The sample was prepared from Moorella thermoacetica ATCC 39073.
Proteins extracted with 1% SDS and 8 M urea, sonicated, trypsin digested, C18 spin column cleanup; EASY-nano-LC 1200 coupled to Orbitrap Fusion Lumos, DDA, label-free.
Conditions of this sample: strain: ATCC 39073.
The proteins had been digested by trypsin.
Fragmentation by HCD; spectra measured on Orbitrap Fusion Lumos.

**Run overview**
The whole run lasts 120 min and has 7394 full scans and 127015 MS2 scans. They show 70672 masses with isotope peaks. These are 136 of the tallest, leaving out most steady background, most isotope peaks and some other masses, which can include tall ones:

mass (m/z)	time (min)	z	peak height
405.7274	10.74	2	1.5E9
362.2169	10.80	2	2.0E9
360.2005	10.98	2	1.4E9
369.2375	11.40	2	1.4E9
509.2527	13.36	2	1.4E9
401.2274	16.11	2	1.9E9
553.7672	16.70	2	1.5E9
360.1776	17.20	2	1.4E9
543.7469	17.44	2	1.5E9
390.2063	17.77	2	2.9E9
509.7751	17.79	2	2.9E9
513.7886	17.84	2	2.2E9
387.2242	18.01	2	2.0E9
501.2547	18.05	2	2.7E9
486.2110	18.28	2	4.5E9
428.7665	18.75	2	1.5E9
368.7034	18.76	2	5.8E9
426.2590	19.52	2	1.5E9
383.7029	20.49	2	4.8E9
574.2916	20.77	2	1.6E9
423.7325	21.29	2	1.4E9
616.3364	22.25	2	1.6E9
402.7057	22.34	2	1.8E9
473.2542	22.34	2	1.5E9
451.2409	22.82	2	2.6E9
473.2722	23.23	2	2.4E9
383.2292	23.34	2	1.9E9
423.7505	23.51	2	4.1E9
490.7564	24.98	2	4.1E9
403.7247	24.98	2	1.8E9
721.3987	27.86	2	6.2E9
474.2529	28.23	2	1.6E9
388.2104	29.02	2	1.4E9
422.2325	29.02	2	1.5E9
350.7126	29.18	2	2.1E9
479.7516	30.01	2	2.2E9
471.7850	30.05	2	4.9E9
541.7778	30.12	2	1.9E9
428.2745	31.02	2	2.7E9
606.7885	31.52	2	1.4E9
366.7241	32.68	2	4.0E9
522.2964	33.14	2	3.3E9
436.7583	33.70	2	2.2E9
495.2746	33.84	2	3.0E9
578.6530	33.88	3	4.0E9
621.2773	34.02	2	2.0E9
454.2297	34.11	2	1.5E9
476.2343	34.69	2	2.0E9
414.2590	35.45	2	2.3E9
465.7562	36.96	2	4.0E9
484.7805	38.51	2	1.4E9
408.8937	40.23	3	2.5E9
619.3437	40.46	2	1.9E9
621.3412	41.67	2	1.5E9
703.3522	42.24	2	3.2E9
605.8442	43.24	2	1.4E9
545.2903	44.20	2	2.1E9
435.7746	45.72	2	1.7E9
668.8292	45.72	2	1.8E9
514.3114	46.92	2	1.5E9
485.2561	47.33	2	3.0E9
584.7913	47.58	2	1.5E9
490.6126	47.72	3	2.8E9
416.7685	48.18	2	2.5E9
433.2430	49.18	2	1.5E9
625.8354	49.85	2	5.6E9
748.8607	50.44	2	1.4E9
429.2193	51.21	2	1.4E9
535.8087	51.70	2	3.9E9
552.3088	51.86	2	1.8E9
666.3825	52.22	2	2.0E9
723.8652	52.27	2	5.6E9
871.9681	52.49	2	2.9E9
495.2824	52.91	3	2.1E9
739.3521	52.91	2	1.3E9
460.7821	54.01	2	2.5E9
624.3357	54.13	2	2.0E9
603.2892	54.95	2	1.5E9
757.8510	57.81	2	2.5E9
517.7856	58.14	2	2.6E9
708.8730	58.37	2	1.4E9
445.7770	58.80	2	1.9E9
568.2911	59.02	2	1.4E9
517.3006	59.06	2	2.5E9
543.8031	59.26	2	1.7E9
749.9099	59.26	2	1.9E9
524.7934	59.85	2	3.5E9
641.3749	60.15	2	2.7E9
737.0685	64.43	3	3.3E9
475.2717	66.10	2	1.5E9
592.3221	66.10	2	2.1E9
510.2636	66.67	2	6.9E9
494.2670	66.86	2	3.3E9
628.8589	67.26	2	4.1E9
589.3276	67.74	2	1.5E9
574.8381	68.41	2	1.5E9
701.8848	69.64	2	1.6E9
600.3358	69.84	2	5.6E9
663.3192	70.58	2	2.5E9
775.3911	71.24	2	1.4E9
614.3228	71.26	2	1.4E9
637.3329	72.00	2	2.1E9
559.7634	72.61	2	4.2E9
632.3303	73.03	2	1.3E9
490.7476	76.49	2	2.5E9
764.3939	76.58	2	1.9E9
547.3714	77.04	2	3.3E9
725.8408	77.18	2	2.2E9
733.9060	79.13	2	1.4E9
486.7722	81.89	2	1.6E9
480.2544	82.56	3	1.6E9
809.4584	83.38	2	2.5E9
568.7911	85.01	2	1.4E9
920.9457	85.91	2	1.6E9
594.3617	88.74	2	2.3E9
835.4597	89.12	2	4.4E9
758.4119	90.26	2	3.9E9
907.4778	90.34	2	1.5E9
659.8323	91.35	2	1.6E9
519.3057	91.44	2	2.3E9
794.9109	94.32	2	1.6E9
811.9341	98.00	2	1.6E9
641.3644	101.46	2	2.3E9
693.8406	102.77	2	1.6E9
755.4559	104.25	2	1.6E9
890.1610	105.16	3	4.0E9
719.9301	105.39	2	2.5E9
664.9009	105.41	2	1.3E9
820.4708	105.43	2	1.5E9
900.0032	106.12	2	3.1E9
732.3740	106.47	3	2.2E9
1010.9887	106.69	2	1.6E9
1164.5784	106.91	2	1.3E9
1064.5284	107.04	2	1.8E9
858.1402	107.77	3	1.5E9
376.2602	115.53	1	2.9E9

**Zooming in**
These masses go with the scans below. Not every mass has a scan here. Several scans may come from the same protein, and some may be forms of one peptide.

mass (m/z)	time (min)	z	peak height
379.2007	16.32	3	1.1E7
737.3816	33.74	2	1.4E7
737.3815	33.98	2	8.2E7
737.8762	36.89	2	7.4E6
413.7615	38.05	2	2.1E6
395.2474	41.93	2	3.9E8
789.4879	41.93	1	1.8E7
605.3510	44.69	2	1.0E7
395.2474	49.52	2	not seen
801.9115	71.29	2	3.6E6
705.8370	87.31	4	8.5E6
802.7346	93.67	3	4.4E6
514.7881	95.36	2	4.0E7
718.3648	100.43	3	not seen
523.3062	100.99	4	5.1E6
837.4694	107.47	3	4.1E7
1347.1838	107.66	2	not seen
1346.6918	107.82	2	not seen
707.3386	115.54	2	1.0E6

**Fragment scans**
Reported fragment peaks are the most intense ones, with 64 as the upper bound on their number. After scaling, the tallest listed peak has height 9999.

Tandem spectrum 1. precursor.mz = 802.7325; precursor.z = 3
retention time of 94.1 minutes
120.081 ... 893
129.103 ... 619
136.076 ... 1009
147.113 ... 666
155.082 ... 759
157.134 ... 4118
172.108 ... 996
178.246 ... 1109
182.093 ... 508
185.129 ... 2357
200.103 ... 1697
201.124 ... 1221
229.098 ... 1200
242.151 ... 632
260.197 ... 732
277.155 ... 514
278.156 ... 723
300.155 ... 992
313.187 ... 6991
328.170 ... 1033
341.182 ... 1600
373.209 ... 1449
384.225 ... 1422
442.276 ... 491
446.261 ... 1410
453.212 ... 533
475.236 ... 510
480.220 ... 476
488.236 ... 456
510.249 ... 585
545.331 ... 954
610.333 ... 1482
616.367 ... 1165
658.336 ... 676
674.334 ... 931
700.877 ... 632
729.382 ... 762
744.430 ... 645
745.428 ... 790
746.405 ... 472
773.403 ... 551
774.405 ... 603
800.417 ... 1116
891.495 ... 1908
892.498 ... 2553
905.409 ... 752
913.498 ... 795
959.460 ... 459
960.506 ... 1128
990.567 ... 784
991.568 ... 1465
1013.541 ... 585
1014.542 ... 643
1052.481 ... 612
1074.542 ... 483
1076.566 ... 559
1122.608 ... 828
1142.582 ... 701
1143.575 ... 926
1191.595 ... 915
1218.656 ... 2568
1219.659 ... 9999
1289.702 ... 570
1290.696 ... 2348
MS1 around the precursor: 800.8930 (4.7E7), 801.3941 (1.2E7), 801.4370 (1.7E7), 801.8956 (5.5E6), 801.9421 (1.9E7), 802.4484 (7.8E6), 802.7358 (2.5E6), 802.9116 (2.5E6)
Peak identities: none
Best candidate: unknown
Part of the spectrum fits: AIQAPMVFQAVGELK, charge 2, m/z 801.44; its peaks: 147.113 (y1); 185.129 (b2); 260.197 (y2); 313.187 (b3); 384.225 (b4); 446.261 (y4); 545.331 (y5); 616.367 (y6); 744.430 (y7); 891.495 (y8); 990.567 (y9); 1218.656 (y11)

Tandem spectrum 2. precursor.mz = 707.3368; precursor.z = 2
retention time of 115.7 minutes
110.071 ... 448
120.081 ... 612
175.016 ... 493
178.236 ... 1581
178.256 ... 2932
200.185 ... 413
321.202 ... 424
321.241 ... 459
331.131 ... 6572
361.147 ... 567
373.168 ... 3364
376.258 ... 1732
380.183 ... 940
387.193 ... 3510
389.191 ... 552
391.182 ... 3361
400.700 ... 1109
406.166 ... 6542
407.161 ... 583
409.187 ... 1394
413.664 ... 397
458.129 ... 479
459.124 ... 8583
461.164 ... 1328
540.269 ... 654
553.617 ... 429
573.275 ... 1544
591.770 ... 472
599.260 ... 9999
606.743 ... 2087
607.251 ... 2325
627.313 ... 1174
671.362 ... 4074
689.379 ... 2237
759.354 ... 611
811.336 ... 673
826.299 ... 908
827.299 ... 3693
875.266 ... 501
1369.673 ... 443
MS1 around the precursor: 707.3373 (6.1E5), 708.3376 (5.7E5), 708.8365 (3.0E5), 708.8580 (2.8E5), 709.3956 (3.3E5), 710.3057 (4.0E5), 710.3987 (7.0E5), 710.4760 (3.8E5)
Peak identities: none
Best candidate: unidentified

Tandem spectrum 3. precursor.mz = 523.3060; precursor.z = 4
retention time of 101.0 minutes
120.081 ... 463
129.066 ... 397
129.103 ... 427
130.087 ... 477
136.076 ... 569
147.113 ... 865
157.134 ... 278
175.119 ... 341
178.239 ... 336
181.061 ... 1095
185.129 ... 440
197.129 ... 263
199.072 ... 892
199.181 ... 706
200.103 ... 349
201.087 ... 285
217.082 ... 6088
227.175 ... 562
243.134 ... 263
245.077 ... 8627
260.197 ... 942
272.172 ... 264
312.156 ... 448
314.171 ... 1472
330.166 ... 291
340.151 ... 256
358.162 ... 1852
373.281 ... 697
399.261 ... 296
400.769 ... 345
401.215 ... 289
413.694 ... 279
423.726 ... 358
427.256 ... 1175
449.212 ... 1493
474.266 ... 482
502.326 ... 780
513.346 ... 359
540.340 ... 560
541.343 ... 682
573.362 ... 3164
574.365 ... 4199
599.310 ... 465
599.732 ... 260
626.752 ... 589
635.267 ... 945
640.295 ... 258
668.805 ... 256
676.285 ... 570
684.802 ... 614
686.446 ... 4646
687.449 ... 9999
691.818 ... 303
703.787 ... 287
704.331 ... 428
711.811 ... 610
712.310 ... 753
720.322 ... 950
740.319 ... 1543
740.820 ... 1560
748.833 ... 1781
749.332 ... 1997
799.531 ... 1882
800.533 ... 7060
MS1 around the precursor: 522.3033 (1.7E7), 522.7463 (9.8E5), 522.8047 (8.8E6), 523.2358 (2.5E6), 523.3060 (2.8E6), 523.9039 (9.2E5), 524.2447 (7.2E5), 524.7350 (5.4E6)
Peak identities: none
Best candidate: not identified
Part of the spectrum fits: DEILAELLK, charge 2, m/z 522.30; its peaks: 147.113 (y1); 245.077 (b2); 260.197 (y2); 358.162 (b3); 373.281 (y3); 502.326 (y4); 573.362 (y5); 686.446 (y6); 799.531 (y7)

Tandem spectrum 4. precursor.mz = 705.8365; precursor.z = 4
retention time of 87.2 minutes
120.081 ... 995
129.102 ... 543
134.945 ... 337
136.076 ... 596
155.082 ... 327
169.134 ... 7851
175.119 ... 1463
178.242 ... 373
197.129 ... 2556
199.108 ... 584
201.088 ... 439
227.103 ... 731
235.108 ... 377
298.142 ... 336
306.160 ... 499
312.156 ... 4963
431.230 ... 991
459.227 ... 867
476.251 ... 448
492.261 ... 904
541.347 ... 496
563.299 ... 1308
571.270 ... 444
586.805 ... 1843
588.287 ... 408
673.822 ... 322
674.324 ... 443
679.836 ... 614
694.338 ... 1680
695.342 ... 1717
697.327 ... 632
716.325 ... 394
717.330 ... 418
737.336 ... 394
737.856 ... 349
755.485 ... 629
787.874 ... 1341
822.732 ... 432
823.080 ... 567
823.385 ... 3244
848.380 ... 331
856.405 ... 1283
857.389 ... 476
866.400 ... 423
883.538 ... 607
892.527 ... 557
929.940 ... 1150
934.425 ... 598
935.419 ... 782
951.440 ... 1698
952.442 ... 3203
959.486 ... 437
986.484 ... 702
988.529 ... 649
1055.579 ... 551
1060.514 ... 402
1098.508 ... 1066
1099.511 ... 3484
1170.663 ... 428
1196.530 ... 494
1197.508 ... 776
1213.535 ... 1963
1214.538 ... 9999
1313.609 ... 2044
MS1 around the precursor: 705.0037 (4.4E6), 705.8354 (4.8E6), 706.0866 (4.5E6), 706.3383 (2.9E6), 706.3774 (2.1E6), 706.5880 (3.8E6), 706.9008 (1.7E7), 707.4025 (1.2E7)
Peak identities: none
Best candidate: no confident match

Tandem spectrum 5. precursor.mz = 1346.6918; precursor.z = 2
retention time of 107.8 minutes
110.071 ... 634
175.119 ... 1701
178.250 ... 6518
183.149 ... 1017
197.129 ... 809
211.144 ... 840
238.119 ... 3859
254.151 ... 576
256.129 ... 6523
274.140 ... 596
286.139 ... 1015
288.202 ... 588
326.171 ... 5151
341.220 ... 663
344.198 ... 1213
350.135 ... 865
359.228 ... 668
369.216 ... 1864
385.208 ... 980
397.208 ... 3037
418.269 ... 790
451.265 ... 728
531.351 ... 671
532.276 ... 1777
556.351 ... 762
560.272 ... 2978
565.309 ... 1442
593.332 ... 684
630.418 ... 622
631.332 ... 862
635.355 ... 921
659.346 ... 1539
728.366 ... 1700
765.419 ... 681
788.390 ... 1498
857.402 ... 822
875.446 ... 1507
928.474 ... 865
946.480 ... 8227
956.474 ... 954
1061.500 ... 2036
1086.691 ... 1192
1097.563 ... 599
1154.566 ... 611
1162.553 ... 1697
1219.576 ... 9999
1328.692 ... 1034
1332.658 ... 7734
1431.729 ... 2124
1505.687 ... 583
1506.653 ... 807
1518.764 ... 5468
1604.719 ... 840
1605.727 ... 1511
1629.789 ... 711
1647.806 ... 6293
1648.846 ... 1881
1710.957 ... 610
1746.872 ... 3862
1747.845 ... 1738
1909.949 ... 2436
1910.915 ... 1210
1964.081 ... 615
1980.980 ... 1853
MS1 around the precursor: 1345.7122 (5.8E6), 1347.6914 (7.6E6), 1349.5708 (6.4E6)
Peak identities: 175.119 (y1); 288.202 (y2); 451.265 (y3); 565.309 (y4); 728.366 (y5); 875.446 (y6); 1061.500 (y8); 1162.553 (y9); 1219.576 (y10); 1332.658 (y11); 1431.729 (y12); 1518.764 (y13); 1647.806 (y14); 1909.949 (y16); 1980.980 (y17); 274.140 (b3); 946.480 (b9); 1746.872 (b17); 1629.789 (y14-H2O); 256.129 (b3-H2O); 369.216 (b4-H2O); 765.419 (b8-H2O); 928.474 (b9-H2O); 183.149 (internal LP-CO); 211.144 (internal LP); 326.171 (internal PLD); 350.135 (internal DAY); 397.208 (internal PLDA); 560.272 (internal PLDAY)
Best candidate: ATTLPLDAYVESVIGTDAFYNYIR (highly likely)
From: Uncharacterized protein (Maut_01911, A0A1D7XBR1, Neomoorella thermoacetica)

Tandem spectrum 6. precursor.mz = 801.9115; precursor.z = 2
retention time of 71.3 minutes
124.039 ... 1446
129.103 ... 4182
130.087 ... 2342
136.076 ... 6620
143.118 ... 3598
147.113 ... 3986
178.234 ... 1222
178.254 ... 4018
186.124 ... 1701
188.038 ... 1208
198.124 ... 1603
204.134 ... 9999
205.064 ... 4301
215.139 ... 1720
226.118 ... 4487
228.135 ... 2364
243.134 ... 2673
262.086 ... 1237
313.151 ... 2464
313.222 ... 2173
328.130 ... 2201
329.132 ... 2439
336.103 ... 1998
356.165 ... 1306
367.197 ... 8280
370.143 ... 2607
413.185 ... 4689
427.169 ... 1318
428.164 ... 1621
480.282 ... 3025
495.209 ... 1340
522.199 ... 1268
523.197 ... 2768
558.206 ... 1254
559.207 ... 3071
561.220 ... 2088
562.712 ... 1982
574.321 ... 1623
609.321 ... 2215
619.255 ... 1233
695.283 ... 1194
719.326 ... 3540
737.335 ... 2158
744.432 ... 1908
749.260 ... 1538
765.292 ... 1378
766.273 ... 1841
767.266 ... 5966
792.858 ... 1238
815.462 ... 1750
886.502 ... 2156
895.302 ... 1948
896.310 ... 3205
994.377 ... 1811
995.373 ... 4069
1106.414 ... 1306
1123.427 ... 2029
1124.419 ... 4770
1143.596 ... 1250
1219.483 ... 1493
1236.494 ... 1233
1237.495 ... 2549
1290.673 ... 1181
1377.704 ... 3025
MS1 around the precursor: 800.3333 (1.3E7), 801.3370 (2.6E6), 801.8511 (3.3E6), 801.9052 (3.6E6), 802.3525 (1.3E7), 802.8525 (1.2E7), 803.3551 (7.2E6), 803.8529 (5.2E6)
Peak identities: 147.113 (y1); 574.321 (y5); 744.432 (y7); 815.462 (y8); 886.502 (y9); 1143.596 (y11); 1290.673 (y12); 1377.704 (y13); 226.118 (b2); 313.151 (b3); 129.103 (y1-H2O); 130.087 (y1-NH3); 198.124 (a2)
Best candidate: PQSFEQAAGLAENLK (almost certain)
From: Cell division protein SepF (sepF, Q2RK63)

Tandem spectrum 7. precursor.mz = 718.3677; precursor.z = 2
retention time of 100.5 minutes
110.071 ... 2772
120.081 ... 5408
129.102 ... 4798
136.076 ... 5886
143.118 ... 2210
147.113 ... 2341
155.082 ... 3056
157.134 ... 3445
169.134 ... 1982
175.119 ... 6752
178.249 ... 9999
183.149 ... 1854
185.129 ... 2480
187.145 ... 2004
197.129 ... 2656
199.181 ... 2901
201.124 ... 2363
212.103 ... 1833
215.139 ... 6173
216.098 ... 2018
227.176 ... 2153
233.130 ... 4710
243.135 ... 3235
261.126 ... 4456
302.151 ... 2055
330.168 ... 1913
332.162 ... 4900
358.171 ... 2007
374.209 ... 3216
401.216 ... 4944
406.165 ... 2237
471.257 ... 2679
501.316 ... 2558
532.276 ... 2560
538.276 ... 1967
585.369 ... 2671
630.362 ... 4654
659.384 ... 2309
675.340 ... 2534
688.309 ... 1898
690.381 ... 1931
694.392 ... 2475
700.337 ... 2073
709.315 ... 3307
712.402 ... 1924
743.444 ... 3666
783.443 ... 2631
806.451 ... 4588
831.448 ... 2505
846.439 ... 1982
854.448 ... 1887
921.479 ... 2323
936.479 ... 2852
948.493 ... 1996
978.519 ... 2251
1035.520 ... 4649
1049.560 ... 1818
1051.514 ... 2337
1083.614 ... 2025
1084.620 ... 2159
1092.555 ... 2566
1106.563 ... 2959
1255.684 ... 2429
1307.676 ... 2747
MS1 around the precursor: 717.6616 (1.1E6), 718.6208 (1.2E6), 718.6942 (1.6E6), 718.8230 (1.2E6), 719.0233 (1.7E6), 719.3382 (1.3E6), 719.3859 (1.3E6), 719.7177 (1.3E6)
Peak identities: none
Best candidate: not identified

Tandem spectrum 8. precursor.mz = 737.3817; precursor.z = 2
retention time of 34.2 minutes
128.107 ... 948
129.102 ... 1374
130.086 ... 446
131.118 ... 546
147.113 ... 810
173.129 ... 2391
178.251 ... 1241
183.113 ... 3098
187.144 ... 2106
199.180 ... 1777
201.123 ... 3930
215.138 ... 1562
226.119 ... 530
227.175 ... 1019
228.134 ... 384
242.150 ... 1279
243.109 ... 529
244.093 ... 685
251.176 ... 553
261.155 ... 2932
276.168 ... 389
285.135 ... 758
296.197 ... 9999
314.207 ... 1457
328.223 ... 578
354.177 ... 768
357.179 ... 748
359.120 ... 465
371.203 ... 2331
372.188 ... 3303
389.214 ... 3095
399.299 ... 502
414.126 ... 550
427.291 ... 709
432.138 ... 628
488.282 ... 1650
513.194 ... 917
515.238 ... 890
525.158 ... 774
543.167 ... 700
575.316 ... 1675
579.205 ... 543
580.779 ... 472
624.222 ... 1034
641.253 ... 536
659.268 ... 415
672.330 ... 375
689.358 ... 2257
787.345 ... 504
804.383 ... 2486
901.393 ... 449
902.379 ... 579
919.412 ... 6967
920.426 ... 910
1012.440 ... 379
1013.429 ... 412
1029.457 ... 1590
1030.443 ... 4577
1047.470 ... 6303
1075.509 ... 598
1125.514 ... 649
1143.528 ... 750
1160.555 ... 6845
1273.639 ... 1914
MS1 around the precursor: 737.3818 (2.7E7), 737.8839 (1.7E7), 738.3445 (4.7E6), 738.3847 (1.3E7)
Peak identities: 147.113 (y1); 261.155 (y2); 389.214 (y3); 488.282 (y4); 575.316 (y5); 689.358 (y6); 804.383 (y7); 919.412 (y8); 1047.470 (y9); 1160.555 (y10); 580.779 (y10++); 1273.639 (y11); 201.123 (b2); 314.207 (b3); 427.291 (b4); 129.102 (y1-H2O); 130.086 (y1-NH3); 371.203 (y3-H2O); 372.188 (y3-NH3); 672.330 (y6-NH3); 901.393 (y8-H2O); 902.379 (y8-NH3); 1029.457 (y9-H2O); 1030.443 (y9-NH3); 515.238 (y9-H2O++); 1143.528 (y10-NH3); 183.113 (b2-H2O); 296.197 (b3-H2O); 173.129 (a2); 399.299 (a4); 187.144 (internal TI-CO); 199.180 (internal IL-CO); 215.138 (internal TI); 227.175 (internal IL); 228.134 (internal VQ); 242.150 (internal LQ); 243.109 (internal QN); 244.093 (internal QD); 328.223 (internal TIL); 357.179 (internal LQD); 359.120 (internal QDD); 432.138 (internal DDNS)
Best candidate: VTILQDDNSVQNK (almost certain)
From: Uncharacterized protein (Maut_01911, A0A1D7XBR1, Neomoorella thermoacetica)

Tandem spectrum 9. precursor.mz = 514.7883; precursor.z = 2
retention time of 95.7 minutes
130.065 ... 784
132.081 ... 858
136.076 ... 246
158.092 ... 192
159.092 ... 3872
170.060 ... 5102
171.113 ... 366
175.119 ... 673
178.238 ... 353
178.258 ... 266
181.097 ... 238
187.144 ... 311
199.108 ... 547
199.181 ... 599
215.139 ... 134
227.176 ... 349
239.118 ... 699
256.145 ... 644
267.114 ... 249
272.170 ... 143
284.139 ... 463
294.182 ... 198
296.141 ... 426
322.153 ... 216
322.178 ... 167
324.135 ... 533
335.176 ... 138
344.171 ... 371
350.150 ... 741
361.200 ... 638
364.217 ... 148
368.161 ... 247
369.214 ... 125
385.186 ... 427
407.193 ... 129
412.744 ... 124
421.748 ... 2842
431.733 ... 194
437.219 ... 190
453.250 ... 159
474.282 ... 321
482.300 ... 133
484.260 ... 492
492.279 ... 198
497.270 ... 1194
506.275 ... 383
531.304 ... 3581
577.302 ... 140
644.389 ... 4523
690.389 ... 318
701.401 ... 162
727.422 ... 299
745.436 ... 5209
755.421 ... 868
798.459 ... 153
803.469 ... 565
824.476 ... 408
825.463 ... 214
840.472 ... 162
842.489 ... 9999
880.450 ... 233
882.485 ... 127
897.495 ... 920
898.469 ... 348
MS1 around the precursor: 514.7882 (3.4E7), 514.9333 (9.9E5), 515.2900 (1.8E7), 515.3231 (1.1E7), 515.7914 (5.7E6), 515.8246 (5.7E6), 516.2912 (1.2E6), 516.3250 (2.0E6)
Peak identities: 175.119 (y1); 361.200 (y2); 474.282 (y3); 531.304 (y4); 644.389 (y5); 745.436 (y6); 842.489 (y7); 421.748 (y7++); 284.139 (b2); 385.186 (b3); 158.092 (y1-NH3); 344.171 (y2-NH3); 727.422 (y6-H2O); 364.217 (y6-H2O++); 824.476 (y7-H2O); 825.463 (y7-NH3); 412.744 (y7-H2O++); 256.145 (a2); 506.275 (precursor-NH3++); 171.113 (internal LG); 181.097 (internal PT-H2O); 187.144 (internal TL-CO); 199.108 (internal PT); 215.139 (internal TL); 369.214 (internal PTLG); 482.300 (internal PTLGI); 159.092 (immonium W)
Best candidate: WPTLGIWR (almost certain)
From: Uncharacterized protein (Maut_01911, A0A1D7XBR1, Neomoorella thermoacetica)
Probably mixed in: LLLIEIMGK, charge 2, m/z 515.32; its peaks: 227.176 (b2); 335.176 (y3); 577.302 (y5); 690.389 (y6); 803.469 (y7)

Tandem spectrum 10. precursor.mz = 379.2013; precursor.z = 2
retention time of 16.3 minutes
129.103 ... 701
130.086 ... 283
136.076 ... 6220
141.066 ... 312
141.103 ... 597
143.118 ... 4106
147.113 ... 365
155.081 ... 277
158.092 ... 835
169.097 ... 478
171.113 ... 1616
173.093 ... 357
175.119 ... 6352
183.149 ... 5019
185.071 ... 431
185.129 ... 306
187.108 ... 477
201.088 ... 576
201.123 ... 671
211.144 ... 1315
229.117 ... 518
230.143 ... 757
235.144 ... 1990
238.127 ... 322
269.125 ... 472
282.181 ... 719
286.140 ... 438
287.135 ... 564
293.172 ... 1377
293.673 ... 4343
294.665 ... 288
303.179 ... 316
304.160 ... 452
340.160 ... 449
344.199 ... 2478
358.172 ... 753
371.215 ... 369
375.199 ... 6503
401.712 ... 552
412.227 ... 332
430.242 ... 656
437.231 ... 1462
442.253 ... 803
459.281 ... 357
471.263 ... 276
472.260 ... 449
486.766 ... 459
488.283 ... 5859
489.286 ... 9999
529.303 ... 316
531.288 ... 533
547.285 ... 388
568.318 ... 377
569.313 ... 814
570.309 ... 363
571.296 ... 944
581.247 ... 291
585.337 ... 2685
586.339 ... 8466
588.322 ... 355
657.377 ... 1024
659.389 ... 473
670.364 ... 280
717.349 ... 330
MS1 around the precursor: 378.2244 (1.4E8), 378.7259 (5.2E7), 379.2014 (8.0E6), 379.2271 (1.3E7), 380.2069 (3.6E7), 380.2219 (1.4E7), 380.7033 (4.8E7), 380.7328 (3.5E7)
Peak identities: none
Best candidate: unidentified

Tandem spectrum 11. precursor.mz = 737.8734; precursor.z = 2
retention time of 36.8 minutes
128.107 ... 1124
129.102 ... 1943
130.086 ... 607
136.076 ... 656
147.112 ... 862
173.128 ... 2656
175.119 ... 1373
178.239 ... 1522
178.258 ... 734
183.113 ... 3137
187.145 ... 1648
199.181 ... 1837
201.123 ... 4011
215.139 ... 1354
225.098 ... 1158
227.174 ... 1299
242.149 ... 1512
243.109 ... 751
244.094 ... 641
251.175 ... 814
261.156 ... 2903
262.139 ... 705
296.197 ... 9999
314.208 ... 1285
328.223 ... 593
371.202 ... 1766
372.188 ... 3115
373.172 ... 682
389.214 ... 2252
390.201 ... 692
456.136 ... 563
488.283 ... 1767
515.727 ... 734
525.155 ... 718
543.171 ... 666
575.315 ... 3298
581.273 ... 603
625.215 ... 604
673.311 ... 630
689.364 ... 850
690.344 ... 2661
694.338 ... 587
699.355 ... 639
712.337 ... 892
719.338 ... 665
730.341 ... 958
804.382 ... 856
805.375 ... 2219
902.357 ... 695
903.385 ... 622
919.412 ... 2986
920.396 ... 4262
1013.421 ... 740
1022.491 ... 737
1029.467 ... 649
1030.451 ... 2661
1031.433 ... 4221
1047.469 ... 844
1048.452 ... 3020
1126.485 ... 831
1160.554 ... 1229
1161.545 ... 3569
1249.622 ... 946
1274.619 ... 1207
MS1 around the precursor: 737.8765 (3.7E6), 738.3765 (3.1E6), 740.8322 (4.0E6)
Relative to scan 8, this peptide measures about 0.98 Da heavier. The peaks in common include that scan's b2, b3, y1, y2, y3, y4 and y5. Shifted by that mass: that scan's y6 to 690.344, y7 to 805.375, y8 to 920.396, y9 to 1048.452, y10 to 1161.545.
Peak identities: 147.112 (y1); 261.156 (y2); 389.214 (y3); 488.283 (y4); 575.315 (y5); 690.344 (y6); 805.375 (y7); 920.396 (y8); 1048.452 (y9); 1161.545 (y10); 581.273 (y10++); 1274.619 (y11); 201.123 (b2); 314.208 (b3); 129.102 (y1-H2O); 130.086 (y1-NH3); 371.202 (y3-H2O); 372.188 (y3-NH3); 673.311 (y6-NH3); 1030.451 (y9-H2O); 1031.433 (y9-NH3); 515.727 (y9-H2O++); 183.113 (b2-H2O); 296.197 (b3-H2O); 173.128 (a2); 187.145 (internal TI-CO); 199.181 (internal IL-CO); 215.139 (internal TI); 227.174 (internal IL); 242.149 (internal LQ); 243.109 (internal QN); 244.094 (internal QD); 328.223 (internal TIL)
Best candidate: VTILQDDN[+0.9840]SVQNK (highly likely)
From: Uncharacterized protein (Maut_01911, A0A1D7XBR1, Neomoorella thermoacetica)

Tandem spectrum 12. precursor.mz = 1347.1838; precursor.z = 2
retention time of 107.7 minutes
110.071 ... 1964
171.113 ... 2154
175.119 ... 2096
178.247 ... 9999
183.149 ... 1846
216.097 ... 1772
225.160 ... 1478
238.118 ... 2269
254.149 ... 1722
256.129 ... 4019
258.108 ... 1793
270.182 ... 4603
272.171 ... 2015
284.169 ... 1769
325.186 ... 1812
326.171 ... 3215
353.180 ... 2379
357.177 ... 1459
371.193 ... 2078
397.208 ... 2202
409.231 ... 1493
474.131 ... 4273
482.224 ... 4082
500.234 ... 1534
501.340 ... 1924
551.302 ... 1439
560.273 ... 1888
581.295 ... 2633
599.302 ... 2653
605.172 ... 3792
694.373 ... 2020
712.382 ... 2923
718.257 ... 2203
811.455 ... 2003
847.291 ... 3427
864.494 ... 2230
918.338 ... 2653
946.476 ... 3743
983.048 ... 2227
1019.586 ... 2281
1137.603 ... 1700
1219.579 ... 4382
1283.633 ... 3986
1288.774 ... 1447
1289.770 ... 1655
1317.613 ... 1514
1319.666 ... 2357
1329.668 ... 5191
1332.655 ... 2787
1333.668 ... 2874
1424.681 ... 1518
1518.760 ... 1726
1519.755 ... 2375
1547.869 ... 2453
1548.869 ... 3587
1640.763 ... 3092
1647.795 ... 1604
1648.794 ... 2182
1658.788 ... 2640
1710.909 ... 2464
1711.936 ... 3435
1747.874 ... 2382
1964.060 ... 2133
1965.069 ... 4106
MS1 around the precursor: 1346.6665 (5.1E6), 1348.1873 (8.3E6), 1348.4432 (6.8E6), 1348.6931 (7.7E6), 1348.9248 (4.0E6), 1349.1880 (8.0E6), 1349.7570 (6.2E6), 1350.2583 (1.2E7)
Peak identities: 175.119 (y1); 1219.579 (y10); 1332.655 (y11); 1518.760 (y13); 1647.795 (y14); 712.382 (b7); 946.476 (b9); 256.129 (b3-H2O); 694.373 (b7-H2O); 1333.668 (y11 13C); 1519.755 (y13 13C); 1648.794 (y14 13C)
Best candidate: ATTLPLDAYVESVIGTDAFYNYIR at M+1 (highly likely)
From: Uncharacterized protein (Maut_01911, A0A1D7XBR1, Neomoorella thermoacetica)

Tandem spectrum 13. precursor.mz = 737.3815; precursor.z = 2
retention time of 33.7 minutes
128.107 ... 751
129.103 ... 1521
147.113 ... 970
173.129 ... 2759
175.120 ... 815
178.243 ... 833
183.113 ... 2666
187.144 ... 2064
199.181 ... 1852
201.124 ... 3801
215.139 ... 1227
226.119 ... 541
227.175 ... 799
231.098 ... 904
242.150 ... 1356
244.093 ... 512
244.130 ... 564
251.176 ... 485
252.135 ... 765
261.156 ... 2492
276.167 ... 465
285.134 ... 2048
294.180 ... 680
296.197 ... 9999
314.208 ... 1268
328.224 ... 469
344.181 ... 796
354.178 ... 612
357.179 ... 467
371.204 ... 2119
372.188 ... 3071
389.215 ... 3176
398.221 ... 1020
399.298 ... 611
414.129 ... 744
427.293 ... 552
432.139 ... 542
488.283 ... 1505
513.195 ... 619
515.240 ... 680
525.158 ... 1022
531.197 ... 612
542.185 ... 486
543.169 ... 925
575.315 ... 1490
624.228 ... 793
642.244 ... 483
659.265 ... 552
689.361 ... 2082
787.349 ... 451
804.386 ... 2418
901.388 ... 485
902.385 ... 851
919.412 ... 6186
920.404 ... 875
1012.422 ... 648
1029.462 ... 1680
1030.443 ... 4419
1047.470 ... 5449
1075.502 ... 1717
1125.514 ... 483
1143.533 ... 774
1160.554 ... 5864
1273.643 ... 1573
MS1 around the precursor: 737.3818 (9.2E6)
Same precursor as scan 8 and at about the same time. The peaks in common include that scan's y4, y5, y6, y7, y8, y9, y10 and y11.
Peak identities: 147.113 (y1); 261.156 (y2); 389.215 (y3); 488.283 (y4); 575.315 (y5); 689.361 (y6); 804.386 (y7); 919.412 (y8); 1047.470 (y9); 1160.554 (y10); 1273.643 (y11); 201.124 (b2); 314.208 (b3); 427.293 (b4); 129.103 (y1-H2O); 244.130 (y2-NH3); 371.204 (y3-H2O); 372.188 (y3-NH3); 902.385 (y8-NH3); 1029.462 (y9-H2O); 1030.443 (y9-NH3); 1143.533 (y10-NH3); 183.113 (b2-H2O); 296.197 (b3-H2O); 173.129 (a2); 399.298 (a4); 187.144 (internal TI-CO); 199.181 (internal IL-CO); 215.139 (internal TI); 227.175 (internal IL); 242.150 (internal LQ); 244.093 (internal QD); 328.224 (internal TIL); 357.179 (internal LQD); 432.139 (internal DDNS)
Best candidate: VTILQDDNSVQNK (almost certain)
From: Uncharacterized protein (Maut_01911, A0A1D7XBR1, Neomoorella thermoacetica)

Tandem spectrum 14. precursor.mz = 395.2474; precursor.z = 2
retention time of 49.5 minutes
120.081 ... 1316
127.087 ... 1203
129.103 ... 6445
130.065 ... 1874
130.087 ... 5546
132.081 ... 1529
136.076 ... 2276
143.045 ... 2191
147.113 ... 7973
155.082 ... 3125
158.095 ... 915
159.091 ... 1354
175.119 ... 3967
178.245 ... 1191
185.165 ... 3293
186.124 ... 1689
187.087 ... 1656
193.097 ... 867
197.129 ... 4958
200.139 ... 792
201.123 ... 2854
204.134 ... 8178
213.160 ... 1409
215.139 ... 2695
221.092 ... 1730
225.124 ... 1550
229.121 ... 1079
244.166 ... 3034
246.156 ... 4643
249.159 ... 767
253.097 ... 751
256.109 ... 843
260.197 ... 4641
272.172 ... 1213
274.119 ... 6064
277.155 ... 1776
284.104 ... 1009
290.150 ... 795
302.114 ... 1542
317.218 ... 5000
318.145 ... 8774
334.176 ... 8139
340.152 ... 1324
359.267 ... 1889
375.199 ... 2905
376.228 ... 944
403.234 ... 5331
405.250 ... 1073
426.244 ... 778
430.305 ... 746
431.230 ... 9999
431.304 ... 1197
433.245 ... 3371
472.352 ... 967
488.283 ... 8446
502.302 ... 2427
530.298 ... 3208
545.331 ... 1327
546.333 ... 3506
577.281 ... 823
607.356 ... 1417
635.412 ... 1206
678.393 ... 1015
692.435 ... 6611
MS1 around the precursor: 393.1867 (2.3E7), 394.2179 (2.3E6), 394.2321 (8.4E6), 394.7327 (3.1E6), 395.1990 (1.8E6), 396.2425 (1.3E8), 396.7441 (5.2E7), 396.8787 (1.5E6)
Peak identities: 147.113 (y1); 260.197 (y2); 359.267 (y3); 277.155 (b2); 334.176 (b3); 431.230 (b4); 530.298 (b5); 129.103 (y1-H2O); 130.087 (y1-NH3); 249.159 (a2); 403.234 (a4); 502.302 (a5); 318.145 (internal YGP); 136.076 (immonium Y)
Best candidate: LYGPVIK (more likely than not)
From: Cyanate hydratase (Moth_2054, Q2RGT9), if the peptide is right
Probably mixed in: LAFTIAR, charge 2, m/z 396.24; its peaks: 175.119 (y1); 246.156 (y2); 433.245 (b4); 546.333 (b5); 607.356 (y5); 678.393 (y6)

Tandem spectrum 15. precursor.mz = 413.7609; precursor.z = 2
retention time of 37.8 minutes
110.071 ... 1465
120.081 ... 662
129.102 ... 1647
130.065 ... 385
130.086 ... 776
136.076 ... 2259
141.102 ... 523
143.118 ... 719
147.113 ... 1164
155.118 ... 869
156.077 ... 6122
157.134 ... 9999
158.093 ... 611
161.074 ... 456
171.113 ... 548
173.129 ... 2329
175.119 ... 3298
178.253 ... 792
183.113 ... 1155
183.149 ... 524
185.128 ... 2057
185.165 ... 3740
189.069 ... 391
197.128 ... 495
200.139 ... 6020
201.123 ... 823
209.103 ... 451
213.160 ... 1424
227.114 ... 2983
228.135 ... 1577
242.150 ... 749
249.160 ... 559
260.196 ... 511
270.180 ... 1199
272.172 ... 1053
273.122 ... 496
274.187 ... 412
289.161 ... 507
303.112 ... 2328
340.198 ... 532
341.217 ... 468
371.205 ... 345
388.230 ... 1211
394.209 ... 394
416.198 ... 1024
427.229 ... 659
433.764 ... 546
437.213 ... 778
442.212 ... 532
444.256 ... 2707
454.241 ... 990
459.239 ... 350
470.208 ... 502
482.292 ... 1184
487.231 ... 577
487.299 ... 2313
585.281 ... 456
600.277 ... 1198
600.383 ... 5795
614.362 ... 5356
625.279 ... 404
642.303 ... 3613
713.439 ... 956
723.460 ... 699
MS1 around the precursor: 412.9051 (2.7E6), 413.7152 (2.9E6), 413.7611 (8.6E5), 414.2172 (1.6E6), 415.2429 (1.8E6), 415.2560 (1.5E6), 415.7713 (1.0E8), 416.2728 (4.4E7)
Peak identities: 175.119 (y1); 444.256 (y4); 614.362 (y6); 213.160 (b2); 270.180 (b3); 158.093 (y1-NH3); 427.229 (y4-NH3); 185.165 (a2)
Best candidate: LVGLPTAR (almost certain)
From: Cell division protein SepF (sepF, Q2RK63)

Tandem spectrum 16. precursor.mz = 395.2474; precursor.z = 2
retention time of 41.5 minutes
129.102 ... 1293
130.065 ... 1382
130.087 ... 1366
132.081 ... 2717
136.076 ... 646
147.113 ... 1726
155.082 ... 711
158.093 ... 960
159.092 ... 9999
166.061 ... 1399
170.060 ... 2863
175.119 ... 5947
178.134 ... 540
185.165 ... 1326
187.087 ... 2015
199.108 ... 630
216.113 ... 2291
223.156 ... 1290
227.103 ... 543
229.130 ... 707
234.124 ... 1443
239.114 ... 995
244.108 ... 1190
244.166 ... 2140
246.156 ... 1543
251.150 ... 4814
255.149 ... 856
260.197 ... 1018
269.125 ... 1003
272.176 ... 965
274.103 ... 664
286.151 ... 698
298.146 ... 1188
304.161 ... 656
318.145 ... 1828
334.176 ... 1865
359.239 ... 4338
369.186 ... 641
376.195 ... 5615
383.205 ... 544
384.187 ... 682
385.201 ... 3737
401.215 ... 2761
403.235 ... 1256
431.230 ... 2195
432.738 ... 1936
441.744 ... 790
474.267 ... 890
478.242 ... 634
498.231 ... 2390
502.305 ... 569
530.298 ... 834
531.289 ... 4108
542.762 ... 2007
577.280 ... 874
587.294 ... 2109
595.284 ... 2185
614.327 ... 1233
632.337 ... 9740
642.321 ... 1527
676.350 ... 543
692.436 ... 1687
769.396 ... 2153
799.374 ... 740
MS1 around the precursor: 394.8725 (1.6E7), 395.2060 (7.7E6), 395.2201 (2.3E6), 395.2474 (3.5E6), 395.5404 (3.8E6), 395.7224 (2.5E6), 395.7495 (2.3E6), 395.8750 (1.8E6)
Peak identities: 147.113 (y1); 260.197 (y2); 334.176 (b3); 431.230 (b4); 530.298 (b5); 129.102 (y1-H2O); 130.087 (y1-NH3); 403.235 (a4); 502.305 (a5); 136.076 (immonium Y)
Best candidate: LYGPVIK (highly likely)
From: Cyanate hydratase (Moth_2054, Q2RGT9)

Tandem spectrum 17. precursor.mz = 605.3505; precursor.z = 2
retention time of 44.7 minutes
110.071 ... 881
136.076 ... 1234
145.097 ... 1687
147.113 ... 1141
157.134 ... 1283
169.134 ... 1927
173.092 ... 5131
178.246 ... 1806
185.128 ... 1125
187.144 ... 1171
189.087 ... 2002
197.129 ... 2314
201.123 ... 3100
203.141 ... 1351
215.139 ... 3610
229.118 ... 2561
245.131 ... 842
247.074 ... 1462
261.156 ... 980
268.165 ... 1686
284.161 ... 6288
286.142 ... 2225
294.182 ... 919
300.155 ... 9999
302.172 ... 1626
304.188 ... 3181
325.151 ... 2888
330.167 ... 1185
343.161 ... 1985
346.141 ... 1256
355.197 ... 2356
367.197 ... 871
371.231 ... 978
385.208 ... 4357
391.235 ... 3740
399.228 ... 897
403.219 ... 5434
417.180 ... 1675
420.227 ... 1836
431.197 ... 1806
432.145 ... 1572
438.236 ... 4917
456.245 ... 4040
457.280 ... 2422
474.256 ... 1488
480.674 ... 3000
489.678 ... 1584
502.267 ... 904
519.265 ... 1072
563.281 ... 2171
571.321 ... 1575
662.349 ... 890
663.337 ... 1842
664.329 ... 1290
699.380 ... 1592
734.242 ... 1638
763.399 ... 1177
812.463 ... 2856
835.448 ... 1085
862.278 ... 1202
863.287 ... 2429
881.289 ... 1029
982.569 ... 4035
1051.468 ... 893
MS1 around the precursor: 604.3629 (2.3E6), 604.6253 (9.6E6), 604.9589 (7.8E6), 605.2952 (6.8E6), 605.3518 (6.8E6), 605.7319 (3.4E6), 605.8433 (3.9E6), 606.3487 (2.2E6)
Peak identities: none
Best candidate: unassigned
Part of the spectrum fits: VEGLLQNPVNK, charge 2, m/z 605.84; its peaks: 147.113 (y1); 229.118 (b2); 261.156 (y2); 286.142 (b3); 457.280 (y4); 571.321 (y5); 699.380 (y6); 812.463 (y7); 982.569 (y9)

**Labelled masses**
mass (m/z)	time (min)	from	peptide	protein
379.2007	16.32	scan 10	no label	-
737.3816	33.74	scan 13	VTILQDDNSVQNK	Uncharacterized protein (A0A1D7XBR1)
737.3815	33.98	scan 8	VTILQDDNSVQNK	Uncharacterized protein (A0A1D7XBR1)
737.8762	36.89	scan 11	VTILQDDN[+0.9840]SVQNK	Uncharacterized protein (A0A1D7XBR1)
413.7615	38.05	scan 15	LVGLPTAR	sepF
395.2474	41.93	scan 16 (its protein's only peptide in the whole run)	LYGPVIK	Cyanate hydratase (Q2RGT9) (rests on one peptide)
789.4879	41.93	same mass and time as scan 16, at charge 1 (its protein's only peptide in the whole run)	LYGPVIK	Cyanate hydratase (Q2RGT9) (rests on one peptide)
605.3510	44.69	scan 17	no label	-
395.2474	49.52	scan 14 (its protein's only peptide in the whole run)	LYGPVIK (uncertain)	Cyanate hydratase (Q2RGT9), if the peptide is right (rests on one peptide)
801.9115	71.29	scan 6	PQSFEQAAGLAENLK	sepF
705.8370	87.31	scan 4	no label	-
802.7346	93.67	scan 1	no label	-
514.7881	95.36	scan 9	WPTLGIWR	Uncharacterized protein (A0A1D7XBR1)
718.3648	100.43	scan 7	no label	-
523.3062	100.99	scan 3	no label	-
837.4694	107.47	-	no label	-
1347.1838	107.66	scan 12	ATTLPLDAYVESVIGTDAFYNYIR at M+1	Uncharacterized protein (A0A1D7XBR1)
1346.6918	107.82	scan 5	ATTLPLDAYVESVIGTDAFYNYIR	Uncharacterized protein (A0A1D7XBR1)
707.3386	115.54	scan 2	no label	-

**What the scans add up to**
- Scans 5, 8, 9, 11, 12 and 13: 3 peptides of Uncharacterized protein (Maut_01911, A0A1D7XBR1, Neomoorella thermoacetica). These scans cover residues 78-114 and 166-173 of its 203 residues.
- Scans 6 and 15: 2 peptides of Cell division protein SepF (sepF, Q2RK63). These scans cover residues 41-48 and 58-72 of its 146 residues.